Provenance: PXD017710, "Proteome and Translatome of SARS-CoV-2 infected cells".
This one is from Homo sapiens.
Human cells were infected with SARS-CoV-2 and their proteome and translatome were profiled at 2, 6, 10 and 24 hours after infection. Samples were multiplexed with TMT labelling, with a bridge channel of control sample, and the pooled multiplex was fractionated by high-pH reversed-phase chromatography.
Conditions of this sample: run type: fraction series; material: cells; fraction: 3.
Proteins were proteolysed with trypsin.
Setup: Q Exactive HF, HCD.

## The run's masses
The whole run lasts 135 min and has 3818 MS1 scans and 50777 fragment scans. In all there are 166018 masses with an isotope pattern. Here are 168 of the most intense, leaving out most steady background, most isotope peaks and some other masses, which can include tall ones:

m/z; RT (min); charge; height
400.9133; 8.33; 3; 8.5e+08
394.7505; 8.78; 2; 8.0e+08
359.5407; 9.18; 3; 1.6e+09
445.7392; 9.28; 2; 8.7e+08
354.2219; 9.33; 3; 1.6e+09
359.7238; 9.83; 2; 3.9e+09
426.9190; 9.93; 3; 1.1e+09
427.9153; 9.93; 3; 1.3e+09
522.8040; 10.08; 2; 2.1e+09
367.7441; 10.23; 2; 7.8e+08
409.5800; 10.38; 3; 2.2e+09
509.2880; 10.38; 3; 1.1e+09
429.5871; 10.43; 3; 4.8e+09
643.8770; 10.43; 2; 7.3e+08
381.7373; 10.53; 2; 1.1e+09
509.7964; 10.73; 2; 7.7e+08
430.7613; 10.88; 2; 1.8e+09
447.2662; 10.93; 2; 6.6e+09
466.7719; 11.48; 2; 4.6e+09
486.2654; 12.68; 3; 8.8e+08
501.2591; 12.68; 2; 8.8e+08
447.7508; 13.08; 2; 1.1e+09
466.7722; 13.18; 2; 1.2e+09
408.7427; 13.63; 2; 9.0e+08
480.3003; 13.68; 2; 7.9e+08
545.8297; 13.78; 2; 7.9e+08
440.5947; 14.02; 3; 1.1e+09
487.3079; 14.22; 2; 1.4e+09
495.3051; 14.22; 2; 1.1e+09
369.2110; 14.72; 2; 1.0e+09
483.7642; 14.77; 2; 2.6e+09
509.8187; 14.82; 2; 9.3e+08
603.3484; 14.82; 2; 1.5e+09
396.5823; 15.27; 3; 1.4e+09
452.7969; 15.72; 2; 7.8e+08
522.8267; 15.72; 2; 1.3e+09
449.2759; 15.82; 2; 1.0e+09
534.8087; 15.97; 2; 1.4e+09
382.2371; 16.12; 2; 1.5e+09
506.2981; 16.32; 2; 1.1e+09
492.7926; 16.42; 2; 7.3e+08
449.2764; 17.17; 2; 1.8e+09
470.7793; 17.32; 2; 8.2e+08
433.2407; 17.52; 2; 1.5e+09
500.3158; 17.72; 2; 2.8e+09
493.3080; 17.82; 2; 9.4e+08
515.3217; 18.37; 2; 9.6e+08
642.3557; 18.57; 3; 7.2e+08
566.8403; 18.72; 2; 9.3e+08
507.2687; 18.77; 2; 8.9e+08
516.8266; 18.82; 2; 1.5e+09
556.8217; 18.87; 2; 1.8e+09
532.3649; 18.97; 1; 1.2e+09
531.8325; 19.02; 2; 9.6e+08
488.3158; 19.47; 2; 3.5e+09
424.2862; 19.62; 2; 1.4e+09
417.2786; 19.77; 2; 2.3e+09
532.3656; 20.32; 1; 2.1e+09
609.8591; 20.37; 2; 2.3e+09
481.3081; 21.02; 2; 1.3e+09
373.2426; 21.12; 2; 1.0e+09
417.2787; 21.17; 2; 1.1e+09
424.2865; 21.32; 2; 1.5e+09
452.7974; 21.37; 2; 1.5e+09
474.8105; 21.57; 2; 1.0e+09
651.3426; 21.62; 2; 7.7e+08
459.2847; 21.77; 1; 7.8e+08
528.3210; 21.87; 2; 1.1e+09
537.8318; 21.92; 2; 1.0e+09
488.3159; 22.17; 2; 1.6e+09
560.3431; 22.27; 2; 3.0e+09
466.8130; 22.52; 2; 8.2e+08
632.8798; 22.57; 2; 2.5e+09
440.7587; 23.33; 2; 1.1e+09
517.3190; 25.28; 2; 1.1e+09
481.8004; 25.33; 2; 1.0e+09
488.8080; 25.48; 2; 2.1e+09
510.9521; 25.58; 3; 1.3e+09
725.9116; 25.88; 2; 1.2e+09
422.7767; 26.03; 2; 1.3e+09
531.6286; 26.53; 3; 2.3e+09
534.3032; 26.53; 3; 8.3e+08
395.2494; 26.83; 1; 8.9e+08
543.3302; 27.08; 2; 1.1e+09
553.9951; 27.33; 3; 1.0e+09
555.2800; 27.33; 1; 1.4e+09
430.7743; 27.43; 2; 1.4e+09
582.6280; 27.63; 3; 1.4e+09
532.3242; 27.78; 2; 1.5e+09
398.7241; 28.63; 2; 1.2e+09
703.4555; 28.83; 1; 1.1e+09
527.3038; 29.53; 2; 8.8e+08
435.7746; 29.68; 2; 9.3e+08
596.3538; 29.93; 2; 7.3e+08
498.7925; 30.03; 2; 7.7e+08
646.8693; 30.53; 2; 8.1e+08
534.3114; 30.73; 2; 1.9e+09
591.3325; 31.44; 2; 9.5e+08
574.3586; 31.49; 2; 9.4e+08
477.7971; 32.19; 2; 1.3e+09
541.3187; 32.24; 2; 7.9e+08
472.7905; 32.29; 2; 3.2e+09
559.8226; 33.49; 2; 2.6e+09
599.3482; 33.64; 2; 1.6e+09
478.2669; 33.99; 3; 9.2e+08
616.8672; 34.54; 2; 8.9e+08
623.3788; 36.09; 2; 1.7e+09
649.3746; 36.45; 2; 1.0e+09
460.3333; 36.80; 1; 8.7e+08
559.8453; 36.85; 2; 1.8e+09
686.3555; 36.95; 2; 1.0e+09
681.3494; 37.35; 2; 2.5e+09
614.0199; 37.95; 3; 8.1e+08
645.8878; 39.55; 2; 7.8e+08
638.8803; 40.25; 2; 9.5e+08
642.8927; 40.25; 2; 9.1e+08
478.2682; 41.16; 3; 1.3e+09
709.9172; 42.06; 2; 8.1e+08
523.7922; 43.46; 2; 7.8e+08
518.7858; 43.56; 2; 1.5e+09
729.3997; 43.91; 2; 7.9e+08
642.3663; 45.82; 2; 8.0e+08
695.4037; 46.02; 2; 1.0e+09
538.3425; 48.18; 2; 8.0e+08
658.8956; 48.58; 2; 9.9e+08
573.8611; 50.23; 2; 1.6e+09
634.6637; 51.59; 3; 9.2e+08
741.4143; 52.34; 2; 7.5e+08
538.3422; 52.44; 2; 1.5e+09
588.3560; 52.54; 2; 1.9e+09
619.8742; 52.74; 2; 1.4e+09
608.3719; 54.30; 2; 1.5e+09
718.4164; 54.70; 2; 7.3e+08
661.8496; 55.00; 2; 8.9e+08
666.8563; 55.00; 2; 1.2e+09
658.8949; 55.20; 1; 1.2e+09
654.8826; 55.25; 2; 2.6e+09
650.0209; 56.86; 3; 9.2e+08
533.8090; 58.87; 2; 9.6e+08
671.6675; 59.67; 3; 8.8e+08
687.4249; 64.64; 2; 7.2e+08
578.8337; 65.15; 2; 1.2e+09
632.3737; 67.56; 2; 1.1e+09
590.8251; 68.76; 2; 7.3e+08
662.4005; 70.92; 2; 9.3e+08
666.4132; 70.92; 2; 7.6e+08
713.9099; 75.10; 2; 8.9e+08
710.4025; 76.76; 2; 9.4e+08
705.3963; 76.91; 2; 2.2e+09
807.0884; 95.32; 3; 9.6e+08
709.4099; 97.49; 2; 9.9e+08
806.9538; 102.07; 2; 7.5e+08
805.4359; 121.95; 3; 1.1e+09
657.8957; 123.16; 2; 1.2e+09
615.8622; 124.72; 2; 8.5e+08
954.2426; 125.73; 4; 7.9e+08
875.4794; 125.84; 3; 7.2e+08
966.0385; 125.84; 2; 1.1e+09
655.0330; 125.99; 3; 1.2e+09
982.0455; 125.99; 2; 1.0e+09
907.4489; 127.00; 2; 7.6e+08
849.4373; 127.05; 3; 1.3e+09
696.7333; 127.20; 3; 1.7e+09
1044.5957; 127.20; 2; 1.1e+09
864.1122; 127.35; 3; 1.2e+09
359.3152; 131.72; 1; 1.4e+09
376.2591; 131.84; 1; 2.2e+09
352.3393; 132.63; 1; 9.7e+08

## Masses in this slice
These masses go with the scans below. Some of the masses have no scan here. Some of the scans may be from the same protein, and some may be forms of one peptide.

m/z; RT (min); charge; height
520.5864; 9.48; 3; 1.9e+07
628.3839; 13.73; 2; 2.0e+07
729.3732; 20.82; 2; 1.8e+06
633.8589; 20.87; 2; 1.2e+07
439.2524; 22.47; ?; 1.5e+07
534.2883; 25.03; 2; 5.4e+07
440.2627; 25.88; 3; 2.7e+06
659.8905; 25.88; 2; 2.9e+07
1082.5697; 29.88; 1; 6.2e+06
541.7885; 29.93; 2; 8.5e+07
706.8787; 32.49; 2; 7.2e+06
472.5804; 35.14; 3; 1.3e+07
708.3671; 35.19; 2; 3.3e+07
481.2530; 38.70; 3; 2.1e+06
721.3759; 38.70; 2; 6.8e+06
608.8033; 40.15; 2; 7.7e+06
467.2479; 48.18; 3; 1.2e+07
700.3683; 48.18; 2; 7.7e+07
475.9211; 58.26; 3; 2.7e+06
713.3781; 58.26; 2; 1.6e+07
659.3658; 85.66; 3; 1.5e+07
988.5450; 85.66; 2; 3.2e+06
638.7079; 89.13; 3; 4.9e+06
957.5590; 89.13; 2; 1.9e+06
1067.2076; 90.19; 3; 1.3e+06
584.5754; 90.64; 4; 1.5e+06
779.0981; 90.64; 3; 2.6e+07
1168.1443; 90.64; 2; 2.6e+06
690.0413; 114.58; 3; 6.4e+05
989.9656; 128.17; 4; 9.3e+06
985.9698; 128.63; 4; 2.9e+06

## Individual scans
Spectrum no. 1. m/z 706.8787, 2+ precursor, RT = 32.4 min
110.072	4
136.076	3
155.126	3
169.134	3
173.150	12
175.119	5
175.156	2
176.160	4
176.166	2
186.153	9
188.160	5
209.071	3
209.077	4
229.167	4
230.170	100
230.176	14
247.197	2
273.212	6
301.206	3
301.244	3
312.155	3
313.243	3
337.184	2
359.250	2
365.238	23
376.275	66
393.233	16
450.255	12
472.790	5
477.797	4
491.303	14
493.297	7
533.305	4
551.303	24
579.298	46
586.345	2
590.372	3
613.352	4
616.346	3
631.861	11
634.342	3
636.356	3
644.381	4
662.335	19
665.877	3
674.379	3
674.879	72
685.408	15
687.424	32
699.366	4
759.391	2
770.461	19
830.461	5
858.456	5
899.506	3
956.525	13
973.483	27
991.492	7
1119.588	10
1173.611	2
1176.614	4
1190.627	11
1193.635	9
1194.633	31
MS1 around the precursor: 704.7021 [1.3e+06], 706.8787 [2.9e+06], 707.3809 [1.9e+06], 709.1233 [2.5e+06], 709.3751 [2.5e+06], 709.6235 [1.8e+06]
Peptide matches:
* (+229.16)-YGEM(+15.99)PVDK(+229.16) 99%
Peak identities:
| m/z | ion |
|---|---|
| 136.076 | imm. Y |
| 230.170 | cleaved tag |
| 312.155 | internal-PVD |
| 359.250 | y1-NH3 |
| 365.238 | a1 |
| 376.275 | y1 |
| 393.233 | b1 |
| 450.255 | b2 |
| 491.303 | y2 |
| 551.303 | a3 |
| 579.298 | b3 |
| 590.372 | y3 |
| 662.335 | b4-CH4SO |
| 674.879 | precursor-CH4SO^2 |
| 687.424 | y4 |
| 759.391 | b5-CH4SO |
| 770.461 | y5-CH4SO |
| 858.456 | b6-CH4SO |
| 899.506 | y6-CH4SO |
| 956.525 | y7-CH4SO |
| 973.483 | b7-CH4SO |

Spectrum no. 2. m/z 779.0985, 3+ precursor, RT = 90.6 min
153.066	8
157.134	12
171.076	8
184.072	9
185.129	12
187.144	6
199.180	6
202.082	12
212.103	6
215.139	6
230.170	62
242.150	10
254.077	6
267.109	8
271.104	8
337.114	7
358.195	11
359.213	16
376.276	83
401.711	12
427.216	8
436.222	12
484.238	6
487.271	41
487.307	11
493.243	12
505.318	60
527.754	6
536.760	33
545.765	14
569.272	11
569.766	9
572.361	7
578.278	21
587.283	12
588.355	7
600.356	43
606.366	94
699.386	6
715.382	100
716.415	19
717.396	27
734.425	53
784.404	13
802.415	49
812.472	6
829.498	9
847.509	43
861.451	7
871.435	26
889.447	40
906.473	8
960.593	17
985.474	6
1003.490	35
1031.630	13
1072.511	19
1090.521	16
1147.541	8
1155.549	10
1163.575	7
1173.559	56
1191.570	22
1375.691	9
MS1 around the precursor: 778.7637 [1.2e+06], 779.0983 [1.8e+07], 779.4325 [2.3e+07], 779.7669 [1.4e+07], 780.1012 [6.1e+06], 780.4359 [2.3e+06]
Peptide matches:
* (+229.16)-EQLDSSNSTIAILQTEK(+229.16) 99%
Peak identities:
| m/z | ion |
|---|---|
| 157.134 | internal-IA-CO |
| 184.072 | internal-SN-H2O |
| 185.129 | internal-IA |
| 187.144 | internal-TI-CO |
| 202.082 | internal-SN |
| 215.139 | internal-TI |
| 230.170 | cleaved tag |
| 242.150 | internal-QL |
| 359.213 | b1 |
| 376.276 | y1 |
| 487.271 | b2 |
| 487.307 | y2-H2O |
| 505.318 | y2 |
| 572.361 | a3 |
| 588.355 | y3-H2O |
| 600.356 | b3 |
| 606.366 | y3 |
| 715.382 | b4 |
| 716.415 | y4-H2O |
| 717.396 | y4-NH3 |
| 734.425 | y4 |
| 784.404 | b5-H2O |
| 802.415 | b5 |
| 829.498 | y5-H2O |
| 847.509 | y5 |
| 861.451 | a6 |
| 871.435 | b6-H2O |
| 889.447 | b6 |
| 960.593 | y6 |
| 985.474 | b7-H2O |
| 1003.490 | b7 |
| 1031.630 | y7 |
| 1072.511 | b8-H2O |
| 1090.521 | b8 |
| 1163.575 | a9 |
| 1173.559 | b9-H2O |
| 1191.570 | b9 |
| 1375.691 | b11 |

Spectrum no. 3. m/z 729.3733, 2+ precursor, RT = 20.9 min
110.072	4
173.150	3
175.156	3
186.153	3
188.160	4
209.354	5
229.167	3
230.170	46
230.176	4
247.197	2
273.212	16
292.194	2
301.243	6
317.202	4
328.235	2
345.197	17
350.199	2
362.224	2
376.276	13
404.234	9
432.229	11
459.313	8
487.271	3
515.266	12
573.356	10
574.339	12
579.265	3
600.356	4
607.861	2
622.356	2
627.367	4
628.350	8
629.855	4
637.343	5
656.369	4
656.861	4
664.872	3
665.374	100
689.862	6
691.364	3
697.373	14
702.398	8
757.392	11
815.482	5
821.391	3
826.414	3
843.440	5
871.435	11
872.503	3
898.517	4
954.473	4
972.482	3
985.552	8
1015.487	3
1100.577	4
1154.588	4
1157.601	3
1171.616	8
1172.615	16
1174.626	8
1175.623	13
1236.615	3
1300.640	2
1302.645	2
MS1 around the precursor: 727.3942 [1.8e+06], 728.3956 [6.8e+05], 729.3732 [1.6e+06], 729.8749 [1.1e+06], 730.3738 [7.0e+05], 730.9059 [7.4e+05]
Peptide matches:
* (+229.16)-DSM(+15.99)IENM(+15.99)K(+229.16) 90%
Peak identities:
| m/z | ion |
|---|---|
| 230.170 | cleaved tag |
| 317.202 | a1 |
| 345.197 | b1 |
| 376.276 | y1 |
| 404.234 | a2 |
| 432.229 | b2 |
| 459.313 | y2-CH4SO |
| 515.266 | b3-CH4SO |
| 573.356 | y3-CH4SO |
| 579.265 | b3 |
| 628.350 | b4-CH4SO |
| 697.373 | precursor-CH4SO^2 |
| 702.398 | y4-CH4SO |
| 757.392 | b5-CH4SO |
| 815.482 | y5-CH4SO |
| 821.391 | b5 |
| 871.435 | b6-CH4SO |

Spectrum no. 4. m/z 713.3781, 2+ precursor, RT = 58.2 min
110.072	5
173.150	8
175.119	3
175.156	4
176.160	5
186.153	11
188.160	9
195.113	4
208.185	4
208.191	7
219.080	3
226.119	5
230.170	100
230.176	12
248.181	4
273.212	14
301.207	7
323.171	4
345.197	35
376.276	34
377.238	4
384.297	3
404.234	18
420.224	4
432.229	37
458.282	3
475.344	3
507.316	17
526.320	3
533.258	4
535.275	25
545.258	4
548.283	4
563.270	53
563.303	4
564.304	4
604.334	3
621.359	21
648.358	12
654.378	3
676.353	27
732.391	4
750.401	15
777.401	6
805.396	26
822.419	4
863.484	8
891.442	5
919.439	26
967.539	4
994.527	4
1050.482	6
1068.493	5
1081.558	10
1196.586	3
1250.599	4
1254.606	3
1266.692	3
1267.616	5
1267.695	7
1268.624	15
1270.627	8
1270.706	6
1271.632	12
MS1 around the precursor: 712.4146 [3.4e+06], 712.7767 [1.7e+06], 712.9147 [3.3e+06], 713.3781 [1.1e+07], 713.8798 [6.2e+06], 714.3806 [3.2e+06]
Compared with scan 3, this peptide measures about 31.99 Da lighter. Shared peaks include scan 3's b1, b2 and y1.
Peptide matches:
* (+229.16)-DSMIENMK(+229.16) 99%
Peak identities:
| m/z | ion |
|---|---|
| 219.080 | internal-SM |
| 230.170 | cleaved tag |
| 345.197 | b1 |
| 376.276 | y1 |
| 404.234 | a2 |
| 432.229 | b2 |
| 507.316 | y2 |
| 535.275 | a3 |
| 545.258 | b3-H2O |
| 563.270 | b3 |
| 604.334 | y3-NH3 |
| 621.359 | y3 |
| 648.358 | a4 |
| 676.353 | b4 |
| 732.391 | y4-H2O |
| 750.401 | y4 |
| 777.401 | a5 |
| 805.396 | b5 |
| 863.484 | y5 |
| 891.442 | a6 |
| 919.439 | b6 |
| 994.527 | y6 |
| 1050.482 | b7 |
| 1081.558 | y7 |

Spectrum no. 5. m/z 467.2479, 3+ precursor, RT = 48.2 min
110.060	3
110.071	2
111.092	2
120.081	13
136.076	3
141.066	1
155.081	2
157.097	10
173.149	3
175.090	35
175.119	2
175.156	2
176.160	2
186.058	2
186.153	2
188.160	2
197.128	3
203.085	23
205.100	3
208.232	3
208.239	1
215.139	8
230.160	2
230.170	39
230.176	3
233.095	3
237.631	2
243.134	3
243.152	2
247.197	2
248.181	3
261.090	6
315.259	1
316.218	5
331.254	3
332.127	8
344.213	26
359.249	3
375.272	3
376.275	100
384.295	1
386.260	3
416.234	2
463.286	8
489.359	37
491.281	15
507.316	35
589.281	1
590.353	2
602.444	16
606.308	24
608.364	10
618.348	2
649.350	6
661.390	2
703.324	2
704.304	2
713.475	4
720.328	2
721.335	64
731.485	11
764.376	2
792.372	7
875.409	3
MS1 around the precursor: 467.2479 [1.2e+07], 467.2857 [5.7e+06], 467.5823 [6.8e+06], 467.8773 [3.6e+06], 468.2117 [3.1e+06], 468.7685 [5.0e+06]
Peptide matches:
* (+229.16)-NFDDATMK(+229.16) 99%
Peak identities:
| m/z | ion |
|---|---|
| 120.081 | imm. F |
| 205.100 | internal-TM-CO |
| 230.170 | cleaved tag |
| 233.095 | internal-TM |
| 316.218 | a1 |
| 344.213 | b1 |
| 359.249 | y1-NH3 |
| 376.275 | y1 |
| 463.286 | a2 |
| 491.281 | b2 |
| 507.316 | y2 |
| 589.281 | b3-NH3 |
| 590.353 | y3-H2O |
| 606.308 | b3 |
| 608.364 | y3 |
| 661.390 | y4-H2O |
| 703.324 | b4-H2O |
| 704.304 | b4-NH3 |
| 721.335 | b4 |
| 764.376 | a5 |
| 792.372 | b5 |
| 875.409 | b6-H2O |

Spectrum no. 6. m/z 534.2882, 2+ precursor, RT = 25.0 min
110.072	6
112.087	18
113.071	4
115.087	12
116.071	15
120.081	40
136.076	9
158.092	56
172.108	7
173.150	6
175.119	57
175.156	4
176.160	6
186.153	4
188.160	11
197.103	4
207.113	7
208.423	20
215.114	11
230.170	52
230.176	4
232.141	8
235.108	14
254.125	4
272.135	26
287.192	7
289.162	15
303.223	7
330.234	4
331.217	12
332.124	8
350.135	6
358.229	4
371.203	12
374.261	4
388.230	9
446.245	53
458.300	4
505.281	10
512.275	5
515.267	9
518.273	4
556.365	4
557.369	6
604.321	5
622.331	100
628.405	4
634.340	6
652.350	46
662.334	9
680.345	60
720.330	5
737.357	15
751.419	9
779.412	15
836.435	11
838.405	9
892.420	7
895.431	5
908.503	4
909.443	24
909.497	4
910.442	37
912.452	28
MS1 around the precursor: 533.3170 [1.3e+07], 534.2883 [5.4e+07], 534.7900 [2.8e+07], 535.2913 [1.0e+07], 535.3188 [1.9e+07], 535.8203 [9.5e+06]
Peptide matches:
* (+229.16)-TDSFVGGR 99%
Peak identities:
| m/z | ion |
|---|---|
| 112.087 | imm. R-NH3 |
| 120.081 | imm. F |
| 158.092 | y1-NH3 |
| 175.119 | y1 |
| 207.113 | internal-SF-CO |
| 215.114 | y2-NH3 |
| 230.170 | cleaved tag |
| 232.141 | y2 |
| 235.108 | internal-SF |
| 272.135 | y3-NH3 |
| 289.162 | y3 |
| 303.223 | a1 |
| 331.217 | b1 |
| 332.124 | internal-DSF-H2O |
| 350.135 | internal-DSF |
| 371.203 | y4-NH3 |
| 388.230 | y4 |
| 446.245 | b2 |
| 505.281 | a3 |
| 515.267 | b3-H2O |
| 518.273 | y5-NH3 |
| 604.321 | y6-H2O |
| 622.331 | y6 |
| 652.350 | a4 |
| 662.334 | b4-H2O |
| 680.345 | b4 |
| 720.330 | y7-NH3 |
| 737.357 | y7 |
| 751.419 | a5 |
| 779.412 | b5 |
| 836.435 | b6 |

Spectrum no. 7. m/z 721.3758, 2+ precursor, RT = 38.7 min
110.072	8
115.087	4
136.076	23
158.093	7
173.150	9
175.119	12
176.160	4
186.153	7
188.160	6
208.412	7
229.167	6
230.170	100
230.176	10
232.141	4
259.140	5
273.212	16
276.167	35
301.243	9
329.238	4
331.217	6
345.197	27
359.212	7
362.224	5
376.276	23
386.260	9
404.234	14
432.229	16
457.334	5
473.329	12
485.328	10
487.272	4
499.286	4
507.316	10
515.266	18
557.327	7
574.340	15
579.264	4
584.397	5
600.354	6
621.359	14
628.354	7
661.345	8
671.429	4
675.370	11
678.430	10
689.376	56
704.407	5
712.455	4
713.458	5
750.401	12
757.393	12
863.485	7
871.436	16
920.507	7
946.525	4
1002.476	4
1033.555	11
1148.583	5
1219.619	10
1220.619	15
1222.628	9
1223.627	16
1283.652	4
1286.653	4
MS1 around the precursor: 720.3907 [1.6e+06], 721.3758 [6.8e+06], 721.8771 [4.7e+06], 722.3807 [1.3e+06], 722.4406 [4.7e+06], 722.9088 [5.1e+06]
Against scan 3, this peptide measures about 15.99 Da lighter. Shared peaks include that scan's b1, b2, b3 and y1.
Peptide matches:
* (+229.16)-DSM(+15.99)IENMK(+229.16) 99%
Peak identities:
| m/z | ion |
|---|---|
| 230.170 | cleaved tag |
| 345.197 | b1 |
| 376.276 | y1 |
| 404.234 | a2 |
| 432.229 | b2 |
| 507.316 | y2 |
| 515.266 | b3-CH4SO |
| 579.264 | b3 |
| 621.359 | y3 |
| 628.354 | b4-CH4SO |
| 689.376 | precursor-CH4SO^2 |
| 750.401 | y4 |
| 757.393 | b5-CH4SO |
| 863.485 | y5 |
| 871.436 | b6-CH4SO |
| 946.525 | y6-CH4SO |
| 1002.476 | b7-CH4SO |
| 1033.555 | y7-CH4SO |

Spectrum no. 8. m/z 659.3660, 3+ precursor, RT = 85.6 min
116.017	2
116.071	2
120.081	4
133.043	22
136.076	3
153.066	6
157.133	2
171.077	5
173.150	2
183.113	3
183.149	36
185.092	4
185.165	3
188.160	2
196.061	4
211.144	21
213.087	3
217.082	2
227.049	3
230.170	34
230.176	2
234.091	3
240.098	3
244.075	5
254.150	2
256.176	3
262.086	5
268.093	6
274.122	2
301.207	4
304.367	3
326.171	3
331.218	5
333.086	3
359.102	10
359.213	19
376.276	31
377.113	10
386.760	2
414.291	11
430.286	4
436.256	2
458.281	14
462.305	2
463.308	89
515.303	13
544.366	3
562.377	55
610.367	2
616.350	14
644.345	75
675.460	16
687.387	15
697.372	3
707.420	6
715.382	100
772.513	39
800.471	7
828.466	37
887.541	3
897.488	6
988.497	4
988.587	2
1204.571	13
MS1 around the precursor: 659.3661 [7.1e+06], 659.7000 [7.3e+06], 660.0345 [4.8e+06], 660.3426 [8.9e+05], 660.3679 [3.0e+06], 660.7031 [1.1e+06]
Peptide matches:
* (+229.16)-EVGEAIC(+57.02)TDPLVSK(+229.16) 99%
Peak identities:
| m/z | ion |
|---|---|
| 133.043 | imm. C(cam) |
| 183.149 | internal-PL-CO |
| 185.092 | internal-DP-CO |
| 211.144 | internal-PL |
| 213.087 | internal-DP |
| 217.082 | internal-TD |
| 230.170 | cleaved tag |
| 234.091 | internal-C(+57.02)T-CO |
| 244.075 | internal-C(+57.02)T-H2O |
| 262.086 | internal-C(+57.02)T |
| 274.122 | internal-IC(+57.02) |
| 326.171 | internal-DPL |
| 331.218 | a1 |
| 359.102 | internal-C(+57.02)TD-H2O |
| 359.213 | b1 |
| 376.276 | y1 |
| 377.113 | internal-C(+57.02)TD |
| 386.760 | y5^2 |
| 430.286 | a2 |
| 458.281 | b2 |
| 463.308 | y2 |
| 515.303 | b3 |
| 544.366 | y3-H2O |
| 562.377 | y3 |
| 616.350 | a4 |
| 644.345 | b4 |
| 675.460 | y4 |
| 687.387 | a5 |
| 697.372 | b5-H2O |
| 715.382 | b5 |
| 772.513 | y5 |
| 800.471 | a6 |
| 828.466 | b6 |
| 887.541 | y6 |
| 988.497 | b7 |
| 988.587 | y7 |
| 1204.571 | b9 |

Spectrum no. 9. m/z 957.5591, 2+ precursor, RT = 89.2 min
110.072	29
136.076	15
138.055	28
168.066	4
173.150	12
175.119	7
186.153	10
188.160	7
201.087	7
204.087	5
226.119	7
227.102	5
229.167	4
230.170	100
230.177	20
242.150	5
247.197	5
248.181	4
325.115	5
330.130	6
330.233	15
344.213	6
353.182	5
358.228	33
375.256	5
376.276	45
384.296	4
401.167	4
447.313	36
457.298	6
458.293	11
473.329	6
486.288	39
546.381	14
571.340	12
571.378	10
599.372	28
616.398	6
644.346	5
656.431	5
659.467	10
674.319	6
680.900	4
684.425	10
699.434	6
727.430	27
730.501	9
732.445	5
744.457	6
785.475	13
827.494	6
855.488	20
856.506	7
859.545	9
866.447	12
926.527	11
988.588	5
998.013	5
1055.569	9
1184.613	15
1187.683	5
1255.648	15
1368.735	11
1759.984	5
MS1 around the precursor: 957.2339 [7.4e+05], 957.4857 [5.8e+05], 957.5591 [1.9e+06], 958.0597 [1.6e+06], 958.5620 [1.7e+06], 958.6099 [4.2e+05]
Peptide matches:
* (+229.16)-QQLQQAEEALVAK(+229.16) 99%
Peak identities:
| m/z | ion |
|---|---|
| 201.087 | internal-AE |
| 230.170 | cleaved tag |
| 242.150 | internal-QL |
| 330.130 | internal-AEE |
| 330.233 | a1 |
| 358.228 | b1 |
| 376.276 | y1 |
| 401.167 | internal-AEEA |
| 447.313 | y2 |
| 458.293 | a2 |
| 486.288 | b2 |
| 546.381 | y3 |
| 571.378 | a3 |
| 599.372 | b3 |
| 659.467 | y4 |
| 699.434 | a4 |
| 727.430 | b4 |
| 730.501 | y5 |
| 827.494 | a5 |
| 855.488 | b5 |
| 859.545 | y6 |
| 926.527 | b6 |
| 988.588 | y7 |
| 1055.569 | b7 |
| 1184.613 | b8 |
| 1187.683 | y9 |
| 1255.648 | b9 |
| 1368.735 | b10 |

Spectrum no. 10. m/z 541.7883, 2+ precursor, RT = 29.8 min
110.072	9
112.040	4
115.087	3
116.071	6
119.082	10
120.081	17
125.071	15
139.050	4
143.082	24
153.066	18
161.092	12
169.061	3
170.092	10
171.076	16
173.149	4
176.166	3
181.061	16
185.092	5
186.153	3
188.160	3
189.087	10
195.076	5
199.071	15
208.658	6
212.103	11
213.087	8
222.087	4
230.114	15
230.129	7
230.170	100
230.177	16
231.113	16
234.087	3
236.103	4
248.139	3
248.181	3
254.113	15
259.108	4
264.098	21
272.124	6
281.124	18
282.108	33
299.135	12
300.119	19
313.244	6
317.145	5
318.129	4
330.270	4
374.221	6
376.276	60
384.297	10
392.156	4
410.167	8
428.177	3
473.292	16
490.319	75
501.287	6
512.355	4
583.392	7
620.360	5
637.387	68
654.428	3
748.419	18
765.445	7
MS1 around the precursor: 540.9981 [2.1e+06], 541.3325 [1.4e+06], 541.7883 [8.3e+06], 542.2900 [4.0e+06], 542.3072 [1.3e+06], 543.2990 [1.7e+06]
Peptide matches:
* (+42.01)-SSTQFNK(+229.16) 99%
Peak identities:
| m/z | ion |
|---|---|
| 120.081 | imm. F |
| 189.087 | a2 |
| 199.071 | b2-H2O |
| 230.170 | cleaved tag |
| 299.135 | internal-STQ-H2O |
| 300.119 | b3-H2O |
| 317.145 | internal-STQ |
| 318.129 | b3 |
| 376.276 | y1 |
| 428.177 | b4-H2O |
| 473.292 | y2-NH3 |
| 490.319 | y2 |
| 620.360 | y3-NH3 |
| 637.387 | y3 |
| 748.419 | y4-NH3 |
| 765.445 | y4 |

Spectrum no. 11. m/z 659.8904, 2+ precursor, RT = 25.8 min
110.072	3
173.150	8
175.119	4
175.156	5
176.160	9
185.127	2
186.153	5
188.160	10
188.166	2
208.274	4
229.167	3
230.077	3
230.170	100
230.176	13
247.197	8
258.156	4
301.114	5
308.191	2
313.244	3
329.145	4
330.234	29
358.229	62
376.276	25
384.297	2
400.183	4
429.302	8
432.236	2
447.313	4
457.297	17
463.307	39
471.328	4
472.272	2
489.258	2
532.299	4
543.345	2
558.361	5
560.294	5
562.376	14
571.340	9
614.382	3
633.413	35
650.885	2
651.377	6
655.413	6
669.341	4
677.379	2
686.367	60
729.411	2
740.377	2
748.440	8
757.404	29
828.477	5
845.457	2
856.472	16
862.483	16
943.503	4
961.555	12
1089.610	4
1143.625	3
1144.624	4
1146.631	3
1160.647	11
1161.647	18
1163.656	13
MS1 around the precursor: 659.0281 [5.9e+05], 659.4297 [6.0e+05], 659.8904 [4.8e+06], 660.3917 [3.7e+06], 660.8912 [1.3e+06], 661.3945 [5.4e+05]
Peptide matches:
* (+229.16)-QVNDAVSK(+229.16) 99%
Peak identities:
| m/z | ion |
|---|---|
| 230.077 | internal-ND |
| 230.170 | cleaved tag |
| 301.114 | internal-NDA |
| 329.145 | internal-VND |
| 330.234 | a1 |
| 358.229 | b1 |
| 376.276 | y1 |
| 400.183 | internal-VNDA |
| 429.302 | a2 |
| 457.297 | b2 |
| 463.307 | y2 |
| 472.272 | y7-H2O^2 |
| 543.345 | a3 |
| 562.376 | y3 |
| 571.340 | b3 |
| 633.413 | y4 |
| 650.885 | precursor-H2O^2 |
| 651.377 | precursor-NH3^2 |
| 669.341 | b4-NH3 |
| 686.367 | b4 |
| 729.411 | a5 |
| 740.377 | b5-NH3 |
| 748.440 | y5 |
| 757.404 | b5 |
| 828.477 | a6 |
| 845.457 | y6-NH3 |
| 856.472 | b6 |
| 862.483 | y6 |
| 943.503 | b7 |
| 961.555 | y7 |

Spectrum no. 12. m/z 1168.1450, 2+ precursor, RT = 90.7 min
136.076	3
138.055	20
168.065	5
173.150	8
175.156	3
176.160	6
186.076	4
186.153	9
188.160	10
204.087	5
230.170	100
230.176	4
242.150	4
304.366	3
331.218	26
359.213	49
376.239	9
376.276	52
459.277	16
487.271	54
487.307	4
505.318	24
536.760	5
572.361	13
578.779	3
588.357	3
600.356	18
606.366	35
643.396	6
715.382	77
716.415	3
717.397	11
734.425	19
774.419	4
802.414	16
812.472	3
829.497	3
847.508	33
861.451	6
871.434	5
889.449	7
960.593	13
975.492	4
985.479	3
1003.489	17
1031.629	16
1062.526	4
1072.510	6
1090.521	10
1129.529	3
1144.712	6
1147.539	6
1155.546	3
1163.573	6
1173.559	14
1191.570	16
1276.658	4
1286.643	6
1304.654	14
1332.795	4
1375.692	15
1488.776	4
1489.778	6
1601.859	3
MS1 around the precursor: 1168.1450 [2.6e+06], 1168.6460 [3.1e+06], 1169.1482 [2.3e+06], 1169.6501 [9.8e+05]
Same neutral mass as scan 2, at another charge and at about the same time. Recurring here: scan 2's b11, y1, y2, y3, y4, y5, y6 and y7.
Peptide matches:
* (+229.16)-EQLDSSNSTIAILQTEK(+229.16) 99%
Peak identities:
| m/z | ion |
|---|---|
| 230.170 | cleaved tag |
| 242.150 | internal-QL |
| 331.218 | a1 |
| 359.213 | b1 |
| 376.276 | y1 |
| 459.277 | a2 |
| 487.271 | b2 |
| 487.307 | y2-H2O |
| 505.318 | y2 |
| 572.361 | a3 |
| 588.357 | y3-H2O |
| 600.356 | b3 |
| 606.366 | y3 |
| 715.382 | b4 |
| 716.415 | y4-H2O |
| 717.397 | y4-NH3 |
| 734.425 | y4 |
| 774.419 | a5 |
| 802.414 | b5 |
| 829.497 | y5-H2O |
| 847.508 | y5 |
| 861.451 | a6 |
| 871.434 | b6-H2O |
| 889.449 | b6 |
| 960.593 | y6 |
| 975.492 | a7 |
| 985.479 | b7-H2O |
| 1003.489 | b7 |
| 1031.629 | y7 |
| 1062.526 | a8 |
| 1072.510 | b8-H2O |
| 1090.521 | b8 |
| 1144.712 | y8 |
| 1163.573 | a9 |
| 1173.559 | b9-H2O |
| 1191.570 | b9 |
| 1276.658 | a10 |
| 1286.643 | b10-H2O |
| 1304.654 | b10 |
| 1332.795 | y10 |
| 1375.692 | b11 |
| 1488.776 | b12 |
| 1489.778 | b12 M+1 |
| 1601.859 | b13 |

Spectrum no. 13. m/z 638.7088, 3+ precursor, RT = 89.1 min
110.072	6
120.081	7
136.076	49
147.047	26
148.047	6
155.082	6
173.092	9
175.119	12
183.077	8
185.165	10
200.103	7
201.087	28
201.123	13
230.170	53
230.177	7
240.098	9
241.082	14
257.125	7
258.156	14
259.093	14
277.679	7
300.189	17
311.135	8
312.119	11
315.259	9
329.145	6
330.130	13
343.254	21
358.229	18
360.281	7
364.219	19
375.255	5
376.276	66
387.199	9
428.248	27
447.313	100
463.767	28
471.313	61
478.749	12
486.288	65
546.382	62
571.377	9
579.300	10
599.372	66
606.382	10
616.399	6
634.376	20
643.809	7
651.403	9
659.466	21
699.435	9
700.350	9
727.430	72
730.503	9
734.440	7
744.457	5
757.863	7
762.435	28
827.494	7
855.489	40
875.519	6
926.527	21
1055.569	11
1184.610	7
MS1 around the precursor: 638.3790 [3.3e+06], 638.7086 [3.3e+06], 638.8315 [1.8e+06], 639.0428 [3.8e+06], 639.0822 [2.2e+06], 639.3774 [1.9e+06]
Same neutral mass as scan 9, at another charge and at about the same time. Recurring here: that scan's b6, b7, b8, y1, y2, y3, y4 and y5.
Peptide matches:
* (+229.16)-QQLQQAEEALVAK(+229.16) 99%
Peak identities:
| m/z | ion |
|---|---|
| 173.092 | internal-AE-CO |
| 183.077 | internal-AE-H2O |
| 200.103 | internal-QA |
| 201.087 | internal-AE |
| 230.170 | cleaved tag |
| 241.082 | internal-EE-H2O |
| 257.125 | internal-QQ |
| 259.093 | internal-EE |
| 311.135 | internal-QAE-H2O |
| 312.119 | internal-AEE-H2O |
| 329.145 | internal-QAE |
| 330.130 | internal-AEE |
| 358.229 | b1 |
| 376.276 | y1 |
| 447.313 | y2 |
| 486.288 | b2 |
| 546.382 | y3 |
| 571.377 | a3 |
| 599.372 | b3 |
| 659.466 | y4 |
| 699.435 | a4 |
| 727.430 | b4 |
| 730.503 | y5 |
| 827.494 | a5 |
| 855.489 | b5 |
| 926.527 | b6 |
| 1055.569 | b7 |
| 1184.610 | b8 |

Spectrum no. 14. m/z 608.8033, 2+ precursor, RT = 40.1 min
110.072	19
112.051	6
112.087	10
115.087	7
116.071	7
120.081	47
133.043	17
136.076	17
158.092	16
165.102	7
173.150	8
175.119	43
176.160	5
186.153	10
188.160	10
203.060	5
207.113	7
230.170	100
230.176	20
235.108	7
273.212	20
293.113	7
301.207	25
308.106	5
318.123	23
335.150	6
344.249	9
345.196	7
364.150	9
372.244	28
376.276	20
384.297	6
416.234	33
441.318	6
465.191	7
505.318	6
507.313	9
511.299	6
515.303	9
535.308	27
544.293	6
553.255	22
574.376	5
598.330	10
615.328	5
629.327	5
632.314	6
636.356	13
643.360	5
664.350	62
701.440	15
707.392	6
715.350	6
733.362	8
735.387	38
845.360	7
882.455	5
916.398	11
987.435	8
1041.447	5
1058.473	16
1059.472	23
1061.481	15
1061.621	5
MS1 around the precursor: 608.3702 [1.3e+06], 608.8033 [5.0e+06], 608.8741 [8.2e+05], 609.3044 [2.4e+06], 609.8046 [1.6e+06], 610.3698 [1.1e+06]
Peptide matches:
* (+229.16)-AAYEAFC(+57.02)R 99%
Peak identities:
| m/z | ion |
|---|---|
| 112.087 | imm. R-NH3 |
| 120.081 | imm. F |
| 133.043 | imm. C(cam) |
| 136.076 | imm. Y |
| 158.092 | y1-NH3 |
| 175.119 | y1 |
| 207.113 | internal-AY-CO |
| 230.170 | cleaved tag |
| 235.108 | internal-AY |
| 273.212 | a1 |
| 293.113 | internal-YE |
| 301.207 | b1 |
| 308.106 | internal-FC(+57.02) |
| 318.123 | y2-NH3 |
| 335.150 | y2 |
| 344.249 | a2 |
| 364.150 | internal-AYE |
| 372.244 | b2 |
| 465.191 | y3-NH3 |
| 507.313 | a3 |
| 535.308 | b3 |
| 553.255 | y4 |
| 636.356 | a4 |
| 664.350 | b4 |
| 707.392 | a5 |
| 735.387 | b5 |
| 845.360 | y6 |
| 882.455 | b6 |
| 916.398 | y7 |

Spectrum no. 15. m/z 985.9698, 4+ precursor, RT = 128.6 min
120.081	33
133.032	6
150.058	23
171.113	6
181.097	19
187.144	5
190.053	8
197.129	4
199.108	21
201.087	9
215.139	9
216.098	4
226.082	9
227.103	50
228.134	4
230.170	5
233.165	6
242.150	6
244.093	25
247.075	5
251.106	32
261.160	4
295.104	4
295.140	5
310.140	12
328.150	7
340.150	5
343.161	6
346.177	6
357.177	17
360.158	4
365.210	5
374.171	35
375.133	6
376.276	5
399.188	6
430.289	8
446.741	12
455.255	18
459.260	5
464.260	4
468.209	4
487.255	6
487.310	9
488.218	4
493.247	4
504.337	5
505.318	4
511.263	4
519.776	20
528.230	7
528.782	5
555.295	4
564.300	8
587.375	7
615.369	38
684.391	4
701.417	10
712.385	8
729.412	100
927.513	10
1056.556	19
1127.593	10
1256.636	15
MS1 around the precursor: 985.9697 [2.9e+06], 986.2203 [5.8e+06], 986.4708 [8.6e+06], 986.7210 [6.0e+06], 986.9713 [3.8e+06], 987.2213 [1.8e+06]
Peptide matches:
* (+229.16)-SLGQNPTEAELQDMINEVDADGNGTIDFPEFLTM 90%
Peak identities:
| m/z | ion |
|---|---|
| 120.081 | imm. F |
| 150.058 | y1 |
| 171.113 | internal-LG |
| 181.097 | internal-PT-H2O |
| 187.144 | internal-TI-CO |
| 197.129 | internal-TI-H2O |
| 199.108 | internal-PT |
| 201.087 | internal-EA |
| 215.139 | internal-TI |
| 216.098 | internal-QD-CO |
| 227.103 | internal-PE |
| 228.134 | internal-IN |
| 230.170 | cleaved tag |
| 233.165 | internal-FL-CO |
| 242.150 | internal-LQ |
| 244.093 | internal-QD |
| 247.075 | internal-DM |
| 251.106 | y2 |
| 261.160 | internal-FL |
| 310.140 | internal-PTE-H2O |
| 328.150 | internal-PTE |
| 343.161 | internal-NEV |
| 346.177 | y3-H2O |
| 357.177 | internal-LQD |
| 360.158 | internal-DMI |
| 374.171 | internal-FPE |
| 375.133 | internal-QDM |
| 399.188 | internal-PTEA |
| 430.289 | b2 |
| 487.255 | internal-PEFL |
| 487.310 | b3 |
| 488.218 | internal-LQDM |
| 493.247 | y4-H2O |
| 511.263 | y4 |
| 528.230 | internal-PTEAE |
| 587.375 | a4 |
| 615.369 | b4 |
| 701.417 | a5 |
| 712.385 | b5-NH3 |
| 729.412 | b5 |
| 927.513 | b7 |
| 1056.556 | b8 |
| 1127.593 | b9 |
| 1256.636 | b10 |

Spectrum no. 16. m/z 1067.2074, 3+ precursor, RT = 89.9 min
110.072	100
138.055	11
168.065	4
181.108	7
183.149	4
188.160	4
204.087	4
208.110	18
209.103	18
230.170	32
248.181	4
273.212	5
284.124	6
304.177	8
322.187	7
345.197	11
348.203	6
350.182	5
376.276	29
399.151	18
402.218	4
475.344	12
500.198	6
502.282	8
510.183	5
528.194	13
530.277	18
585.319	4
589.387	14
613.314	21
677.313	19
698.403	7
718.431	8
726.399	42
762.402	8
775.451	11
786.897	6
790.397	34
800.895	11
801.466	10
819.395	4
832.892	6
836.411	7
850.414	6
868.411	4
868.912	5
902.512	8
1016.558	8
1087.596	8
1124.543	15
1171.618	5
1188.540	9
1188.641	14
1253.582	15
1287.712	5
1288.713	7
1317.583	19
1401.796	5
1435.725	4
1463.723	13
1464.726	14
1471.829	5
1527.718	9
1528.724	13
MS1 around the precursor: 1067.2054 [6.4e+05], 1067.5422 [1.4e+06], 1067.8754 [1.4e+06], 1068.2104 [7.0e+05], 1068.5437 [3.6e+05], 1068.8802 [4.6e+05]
Peptide matches:
* (+229.16)-DGQM(+15.99)LPGEDEPLHALVTANTM(+15.99)ENVK(+229.16) 99%
Peak identities:
| m/z | ion |
|---|---|
| 110.072 | imm. H |
| 230.170 | cleaved tag |
| 284.124 | internal-PGE |
| 322.187 | internal-LHA |
| 345.197 | b1 |
| 348.203 | internal-PLH |
| 376.276 | y1 |
| 399.151 | internal-PGED |
| 402.218 | b2 |
| 475.344 | y2 |
| 502.282 | a3 |
| 528.194 | internal-PGEDE |
| 530.277 | b3 |
| 589.387 | y3 |
| 613.314 | b4-CH4SO |
| 677.313 | b4 |
| 718.431 | y4 |
| 726.399 | b5-CH4SO |
| 762.402 | a5 |
| 790.397 | b5 |
| 801.466 | y5-CH4SO |
| 832.892 | b13^2 |
| 868.411 | b14^2 |
| 868.912 | b14^2 M+1 |
| 902.512 | y6-CH4SO |
| 1016.558 | y7-CH4SO |
| 1087.596 | y8-CH4SO |
| 1124.543 | b9-CH4SO |
| 1188.540 | b9 |
| 1188.641 | y9-CH4SO |
| 1253.582 | b10-CH4SO |
| 1287.712 | y10-CH4SO |
| 1288.713 | y10-CH4SO M+1 |
| 1317.583 | b10 |
| 1463.723 | b12-CH4SO |
| 1464.726 | b12-CH4SO M+1 |
| 1471.829 | y12-CH4SO |
| 1527.718 | b12 |
| 1528.724 | b12 M+1 |

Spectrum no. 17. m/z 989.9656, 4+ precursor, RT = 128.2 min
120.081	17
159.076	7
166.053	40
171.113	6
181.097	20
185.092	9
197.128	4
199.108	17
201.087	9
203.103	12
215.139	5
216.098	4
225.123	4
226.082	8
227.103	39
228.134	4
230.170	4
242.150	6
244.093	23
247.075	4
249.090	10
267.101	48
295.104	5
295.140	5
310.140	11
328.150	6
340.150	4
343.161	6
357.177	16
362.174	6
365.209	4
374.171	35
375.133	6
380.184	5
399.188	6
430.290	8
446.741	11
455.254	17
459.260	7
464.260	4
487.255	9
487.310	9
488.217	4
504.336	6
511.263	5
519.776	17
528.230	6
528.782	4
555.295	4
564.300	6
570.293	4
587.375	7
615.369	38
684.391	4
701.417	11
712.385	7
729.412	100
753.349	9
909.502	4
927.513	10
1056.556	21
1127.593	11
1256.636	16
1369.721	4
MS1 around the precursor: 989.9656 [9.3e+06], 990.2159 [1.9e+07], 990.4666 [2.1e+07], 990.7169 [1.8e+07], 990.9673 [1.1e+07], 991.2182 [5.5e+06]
Against scan 15, this peptide measures about 15.98 Da heavier. Shared peaks include scan 15's b2, b3, b4, b5, b7, b8, b9 and b10.
Peptide matches:
* (+229.16)-SLGQNPTEAELQDMINEVDADGNGTIDFPEFLTM(+15.99) 90%
Peak identities:
| m/z | ion |
|---|---|
| 120.081 | imm. F |
| 159.076 | internal-GT |
| 166.053 | y1 |
| 171.113 | internal-LG |
| 181.097 | internal-PT-H2O |
| 197.128 | internal-TI-H2O |
| 199.108 | internal-PT |
| 201.087 | internal-EA |
| 203.103 | y2-CH4SO |
| 215.139 | internal-TI |
| 216.098 | internal-QD-CO |
| 227.103 | internal-PE |
| 228.134 | internal-IN |
| 230.170 | cleaved tag |
| 242.150 | internal-LQ |
| 244.093 | internal-QD |
| 247.075 | internal-DM |
| 249.090 | y2-H2O |
| 267.101 | y2 |
| 310.140 | internal-PTE-H2O |
| 328.150 | internal-PTE |
| 343.161 | internal-NEV |
| 357.177 | internal-LQD |
| 362.174 | y3-H2O |
| 374.171 | internal-FPE |
| 375.133 | internal-QDM |
| 380.184 | y3 |
| 399.188 | internal-PTEA |
| 430.290 | b2 |
| 487.255 | internal-PEFL |
| 487.310 | b3 |
| 488.217 | internal-LQDM |
| 528.230 | internal-PTEAE |
| 587.375 | a4 |
| 615.369 | b4 |
| 701.417 | a5 |
| 712.385 | b5-NH3 |
| 729.412 | b5 |
| 753.349 | y6 |
| 909.502 | b7-H2O |
| 927.513 | b7 |
| 1056.556 | b8 |
| 1127.593 | b9 |
| 1256.636 | b10 |
| 1369.721 | b11 |

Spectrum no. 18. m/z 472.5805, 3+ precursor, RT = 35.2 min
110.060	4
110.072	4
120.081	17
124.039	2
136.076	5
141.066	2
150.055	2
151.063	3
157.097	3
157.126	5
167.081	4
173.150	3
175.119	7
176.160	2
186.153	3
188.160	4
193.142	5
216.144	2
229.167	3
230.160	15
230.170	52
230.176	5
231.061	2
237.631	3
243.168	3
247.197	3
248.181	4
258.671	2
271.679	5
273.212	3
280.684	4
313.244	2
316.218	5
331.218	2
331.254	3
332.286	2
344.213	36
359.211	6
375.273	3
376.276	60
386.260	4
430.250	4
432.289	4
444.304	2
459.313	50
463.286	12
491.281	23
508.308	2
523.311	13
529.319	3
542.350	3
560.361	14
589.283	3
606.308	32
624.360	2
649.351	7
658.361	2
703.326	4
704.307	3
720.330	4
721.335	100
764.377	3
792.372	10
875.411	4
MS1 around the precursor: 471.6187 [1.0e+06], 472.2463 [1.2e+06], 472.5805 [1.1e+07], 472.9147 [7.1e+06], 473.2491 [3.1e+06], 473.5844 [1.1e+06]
Relative to scan 5, the neutral mass is about 16.00 Da heavier. Recurring here: that scan's b1, b2, b3, b4, b5 and y1. Moved by the same mass: scan 5's y2 to 523.311, y3 to 624.360.
Peptide matches:
* (+229.16)-NFDDATM(+15.99)K(+229.16) 99%
Peak identities:
| m/z | ion |
|---|---|
| 120.081 | imm. F |
| 230.170 | cleaved tag |
| 231.061 | internal-DD |
| 316.218 | a1 |
| 344.213 | b1 |
| 376.276 | y1 |
| 459.313 | y2-CH4SO |
| 463.286 | a2 |
| 491.281 | b2 |
| 523.311 | y2 |
| 560.361 | y3-CH4SO |
| 589.283 | b3-NH3 |
| 606.308 | b3 |
| 624.360 | y3 |
| 703.326 | b4-H2O |
| 704.307 | b4-NH3 |
| 721.335 | b4 |
| 764.377 | a5 |
| 792.372 | b5 |
| 875.411 | b6-H2O |

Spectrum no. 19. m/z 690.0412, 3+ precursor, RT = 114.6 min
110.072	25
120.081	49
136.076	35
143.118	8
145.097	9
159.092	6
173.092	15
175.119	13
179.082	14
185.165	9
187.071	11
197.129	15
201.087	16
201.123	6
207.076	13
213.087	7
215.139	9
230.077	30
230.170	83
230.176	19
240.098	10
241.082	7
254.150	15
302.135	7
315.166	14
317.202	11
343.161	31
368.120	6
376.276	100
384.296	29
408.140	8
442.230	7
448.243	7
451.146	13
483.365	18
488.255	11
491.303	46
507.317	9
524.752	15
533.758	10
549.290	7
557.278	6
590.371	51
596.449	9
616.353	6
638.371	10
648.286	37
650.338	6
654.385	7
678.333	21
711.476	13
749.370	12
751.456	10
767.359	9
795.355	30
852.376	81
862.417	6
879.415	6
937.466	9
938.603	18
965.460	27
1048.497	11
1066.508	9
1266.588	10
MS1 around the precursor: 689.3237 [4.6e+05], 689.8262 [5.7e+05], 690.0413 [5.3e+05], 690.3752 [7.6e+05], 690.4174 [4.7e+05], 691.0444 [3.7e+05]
Peptide matches:
* (+229.16)-EEC(+57.02)FGLTAELVVDK(+229.16) 99%
Peak identities:
| m/z | ion |
|---|---|
| 120.081 | imm. F |
| 230.170 | cleaved tag |
| 302.135 | internal-TAE |
| 376.276 | y1 |
| 488.255 | b2 |
| 491.303 | y2 |
| 590.371 | y3 |
| 648.286 | b3 |
| 767.359 | a4 |
| 795.355 | b4 |
| 852.376 | b5 |
| 937.466 | a6 |
| 965.460 | b6 |
| 1048.497 | b7-H2O |
| 1066.508 | b7 |
| 1266.588 | b9 |

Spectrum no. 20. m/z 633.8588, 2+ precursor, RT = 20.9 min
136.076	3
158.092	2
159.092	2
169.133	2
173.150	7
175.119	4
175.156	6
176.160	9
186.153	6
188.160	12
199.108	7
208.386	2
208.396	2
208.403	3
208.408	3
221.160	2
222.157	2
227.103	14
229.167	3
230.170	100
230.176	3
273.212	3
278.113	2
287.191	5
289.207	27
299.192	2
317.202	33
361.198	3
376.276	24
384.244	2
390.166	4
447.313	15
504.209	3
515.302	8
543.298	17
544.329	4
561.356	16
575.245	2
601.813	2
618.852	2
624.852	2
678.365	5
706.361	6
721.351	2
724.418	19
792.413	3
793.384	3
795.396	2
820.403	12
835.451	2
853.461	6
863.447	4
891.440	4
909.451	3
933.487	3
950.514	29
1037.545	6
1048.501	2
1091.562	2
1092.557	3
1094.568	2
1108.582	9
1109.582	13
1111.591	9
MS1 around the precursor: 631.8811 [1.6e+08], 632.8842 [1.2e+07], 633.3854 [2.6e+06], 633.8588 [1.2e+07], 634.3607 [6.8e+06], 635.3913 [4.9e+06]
Peptide matches:
* (+229.16)-SPEYNAK(+229.16) 99%
Peak identities:
| m/z | ion |
|---|---|
| 136.076 | imm. Y |
| 199.108 | internal-PE-CO |
| 227.103 | internal-PE |
| 230.170 | cleaved tag |
| 278.113 | internal-YN |
| 289.207 | a1 |
| 317.202 | b1 |
| 376.276 | y1 |
| 390.166 | internal-PEY |
| 447.313 | y2 |
| 504.209 | internal-PEYN |
| 515.302 | a3 |
| 543.298 | b3 |
| 544.329 | y3-NH3 |
| 561.356 | y3 |
| 575.245 | internal-PEYNA |
| 624.852 | precursor-H2O^2 |
| 678.365 | a4 |
| 706.361 | b4 |
| 724.418 | y4 |
| 792.413 | a5 |
| 820.403 | b5 |
| 835.451 | y5-H2O |
| 853.461 | y5 |
| 863.447 | a6 |
| 891.440 | b6 |
| 933.487 | y6-NH3 |
| 950.514 | y6 |

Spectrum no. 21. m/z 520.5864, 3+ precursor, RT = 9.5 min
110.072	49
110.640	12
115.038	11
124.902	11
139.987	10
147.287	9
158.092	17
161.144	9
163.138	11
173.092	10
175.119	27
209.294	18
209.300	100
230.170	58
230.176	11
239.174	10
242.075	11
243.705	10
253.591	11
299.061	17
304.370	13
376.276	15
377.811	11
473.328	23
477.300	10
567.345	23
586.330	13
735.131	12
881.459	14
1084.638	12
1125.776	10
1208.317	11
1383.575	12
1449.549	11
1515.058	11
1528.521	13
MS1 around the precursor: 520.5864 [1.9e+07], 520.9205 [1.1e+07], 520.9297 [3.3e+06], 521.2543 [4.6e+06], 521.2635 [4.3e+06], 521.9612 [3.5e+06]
Peptide matches: unassigned

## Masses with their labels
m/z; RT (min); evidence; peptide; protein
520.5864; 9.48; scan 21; not assigned; -
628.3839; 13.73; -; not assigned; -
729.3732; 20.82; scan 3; (+229.16)-DSM(+15.99)IENM(+15.99)K(+229.16); USO1
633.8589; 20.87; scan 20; (+229.16)-SPEYNAK(+229.16); MAN2B1
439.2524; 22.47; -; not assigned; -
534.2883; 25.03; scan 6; (+229.16)-TDSFVGGR; ALDH5A1
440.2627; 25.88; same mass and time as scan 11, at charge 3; (+229.16)-QVNDAVSK(+229.16); ALDH5A1
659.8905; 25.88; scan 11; (+229.16)-QVNDAVSK(+229.16); ALDH5A1
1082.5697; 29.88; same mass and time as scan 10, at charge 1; (+42.01)-SSTQFNK(+229.16); CNN2
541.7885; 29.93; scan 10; (+42.01)-SSTQFNK(+229.16); CNN2
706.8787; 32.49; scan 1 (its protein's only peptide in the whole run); (+229.16)-YGEM(+15.99)PVDK(+229.16); ILK (rests on one peptide)
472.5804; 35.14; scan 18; (+229.16)-NFDDATM(+15.99)K(+229.16); CNN2
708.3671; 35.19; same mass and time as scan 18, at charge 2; (+229.16)-NFDDATM(+15.99)K(+229.16); CNN2
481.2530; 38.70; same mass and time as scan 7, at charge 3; (+229.16)-DSM(+15.99)IENMK(+229.16); USO1
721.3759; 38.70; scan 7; (+229.16)-DSM(+15.99)IENMK(+229.16); USO1
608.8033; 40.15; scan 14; (+229.16)-AAYEAFC(+57.02)R; ALDH5A1
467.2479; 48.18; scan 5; (+229.16)-NFDDATMK(+229.16); CNN2
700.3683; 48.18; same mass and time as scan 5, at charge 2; (+229.16)-NFDDATMK(+229.16); CNN2
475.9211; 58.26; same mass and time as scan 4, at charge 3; (+229.16)-DSMIENMK(+229.16); USO1
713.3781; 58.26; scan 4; (+229.16)-DSMIENMK(+229.16); USO1
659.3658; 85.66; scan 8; (+229.16)-EVGEAIC(+57.02)TDPLVSK(+229.16); ALDH5A1
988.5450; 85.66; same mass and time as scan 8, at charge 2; (+229.16)-EVGEAIC(+57.02)TDPLVSK(+229.16); ALDH5A1
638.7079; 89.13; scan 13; (+229.16)-QQLQQAEEALVAK(+229.16); IKBKG
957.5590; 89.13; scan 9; (+229.16)-QQLQQAEEALVAK(+229.16); IKBKG
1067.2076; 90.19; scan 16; (+229.16)-DGQM(+15.99)LPGEDEPLHALVTANTM(+15.99)ENVK(+229.16); SF1
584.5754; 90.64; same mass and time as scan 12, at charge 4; (+229.16)-EQLDSSNSTIAILQTEK(+229.16); USO1
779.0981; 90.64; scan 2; (+229.16)-EQLDSSNSTIAILQTEK(+229.16); USO1
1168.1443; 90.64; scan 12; (+229.16)-EQLDSSNSTIAILQTEK(+229.16); USO1
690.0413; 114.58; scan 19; (+229.16)-EEC(+57.02)FGLTAELVVDK(+229.16); PRPF38A
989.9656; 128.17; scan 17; (+229.16)-SLGQNPTEAELQDMINEVDADGNGTIDFPEFLTM(+15.99); CALM1
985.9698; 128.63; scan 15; (+229.16)-SLGQNPTEAELQDMINEVDADGNGTIDFPEFLTM; CALM1

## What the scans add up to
- Scans 2, 3, 4, 7 and 12: 2 peptides of General vesicular transport factor p115 (USO1, O60763). These scans cover residues 757-764 and 876-892 of its 962 residues.
- Scans 5, 10 and 18: 2 peptides of Calponin-2 (CNN2, Q99439). These scans cover residues 2-8 and 153-160 of its 309 residues.
- Scans 6, 8, 11 and 14: 4 peptides of Succinate-semialdehyde dehydrogenase, mitochondrial (ALDH5A1, P51649). These scans cover residues 61-68, 104-111, 266-279 and 395-402 of its 535 residues.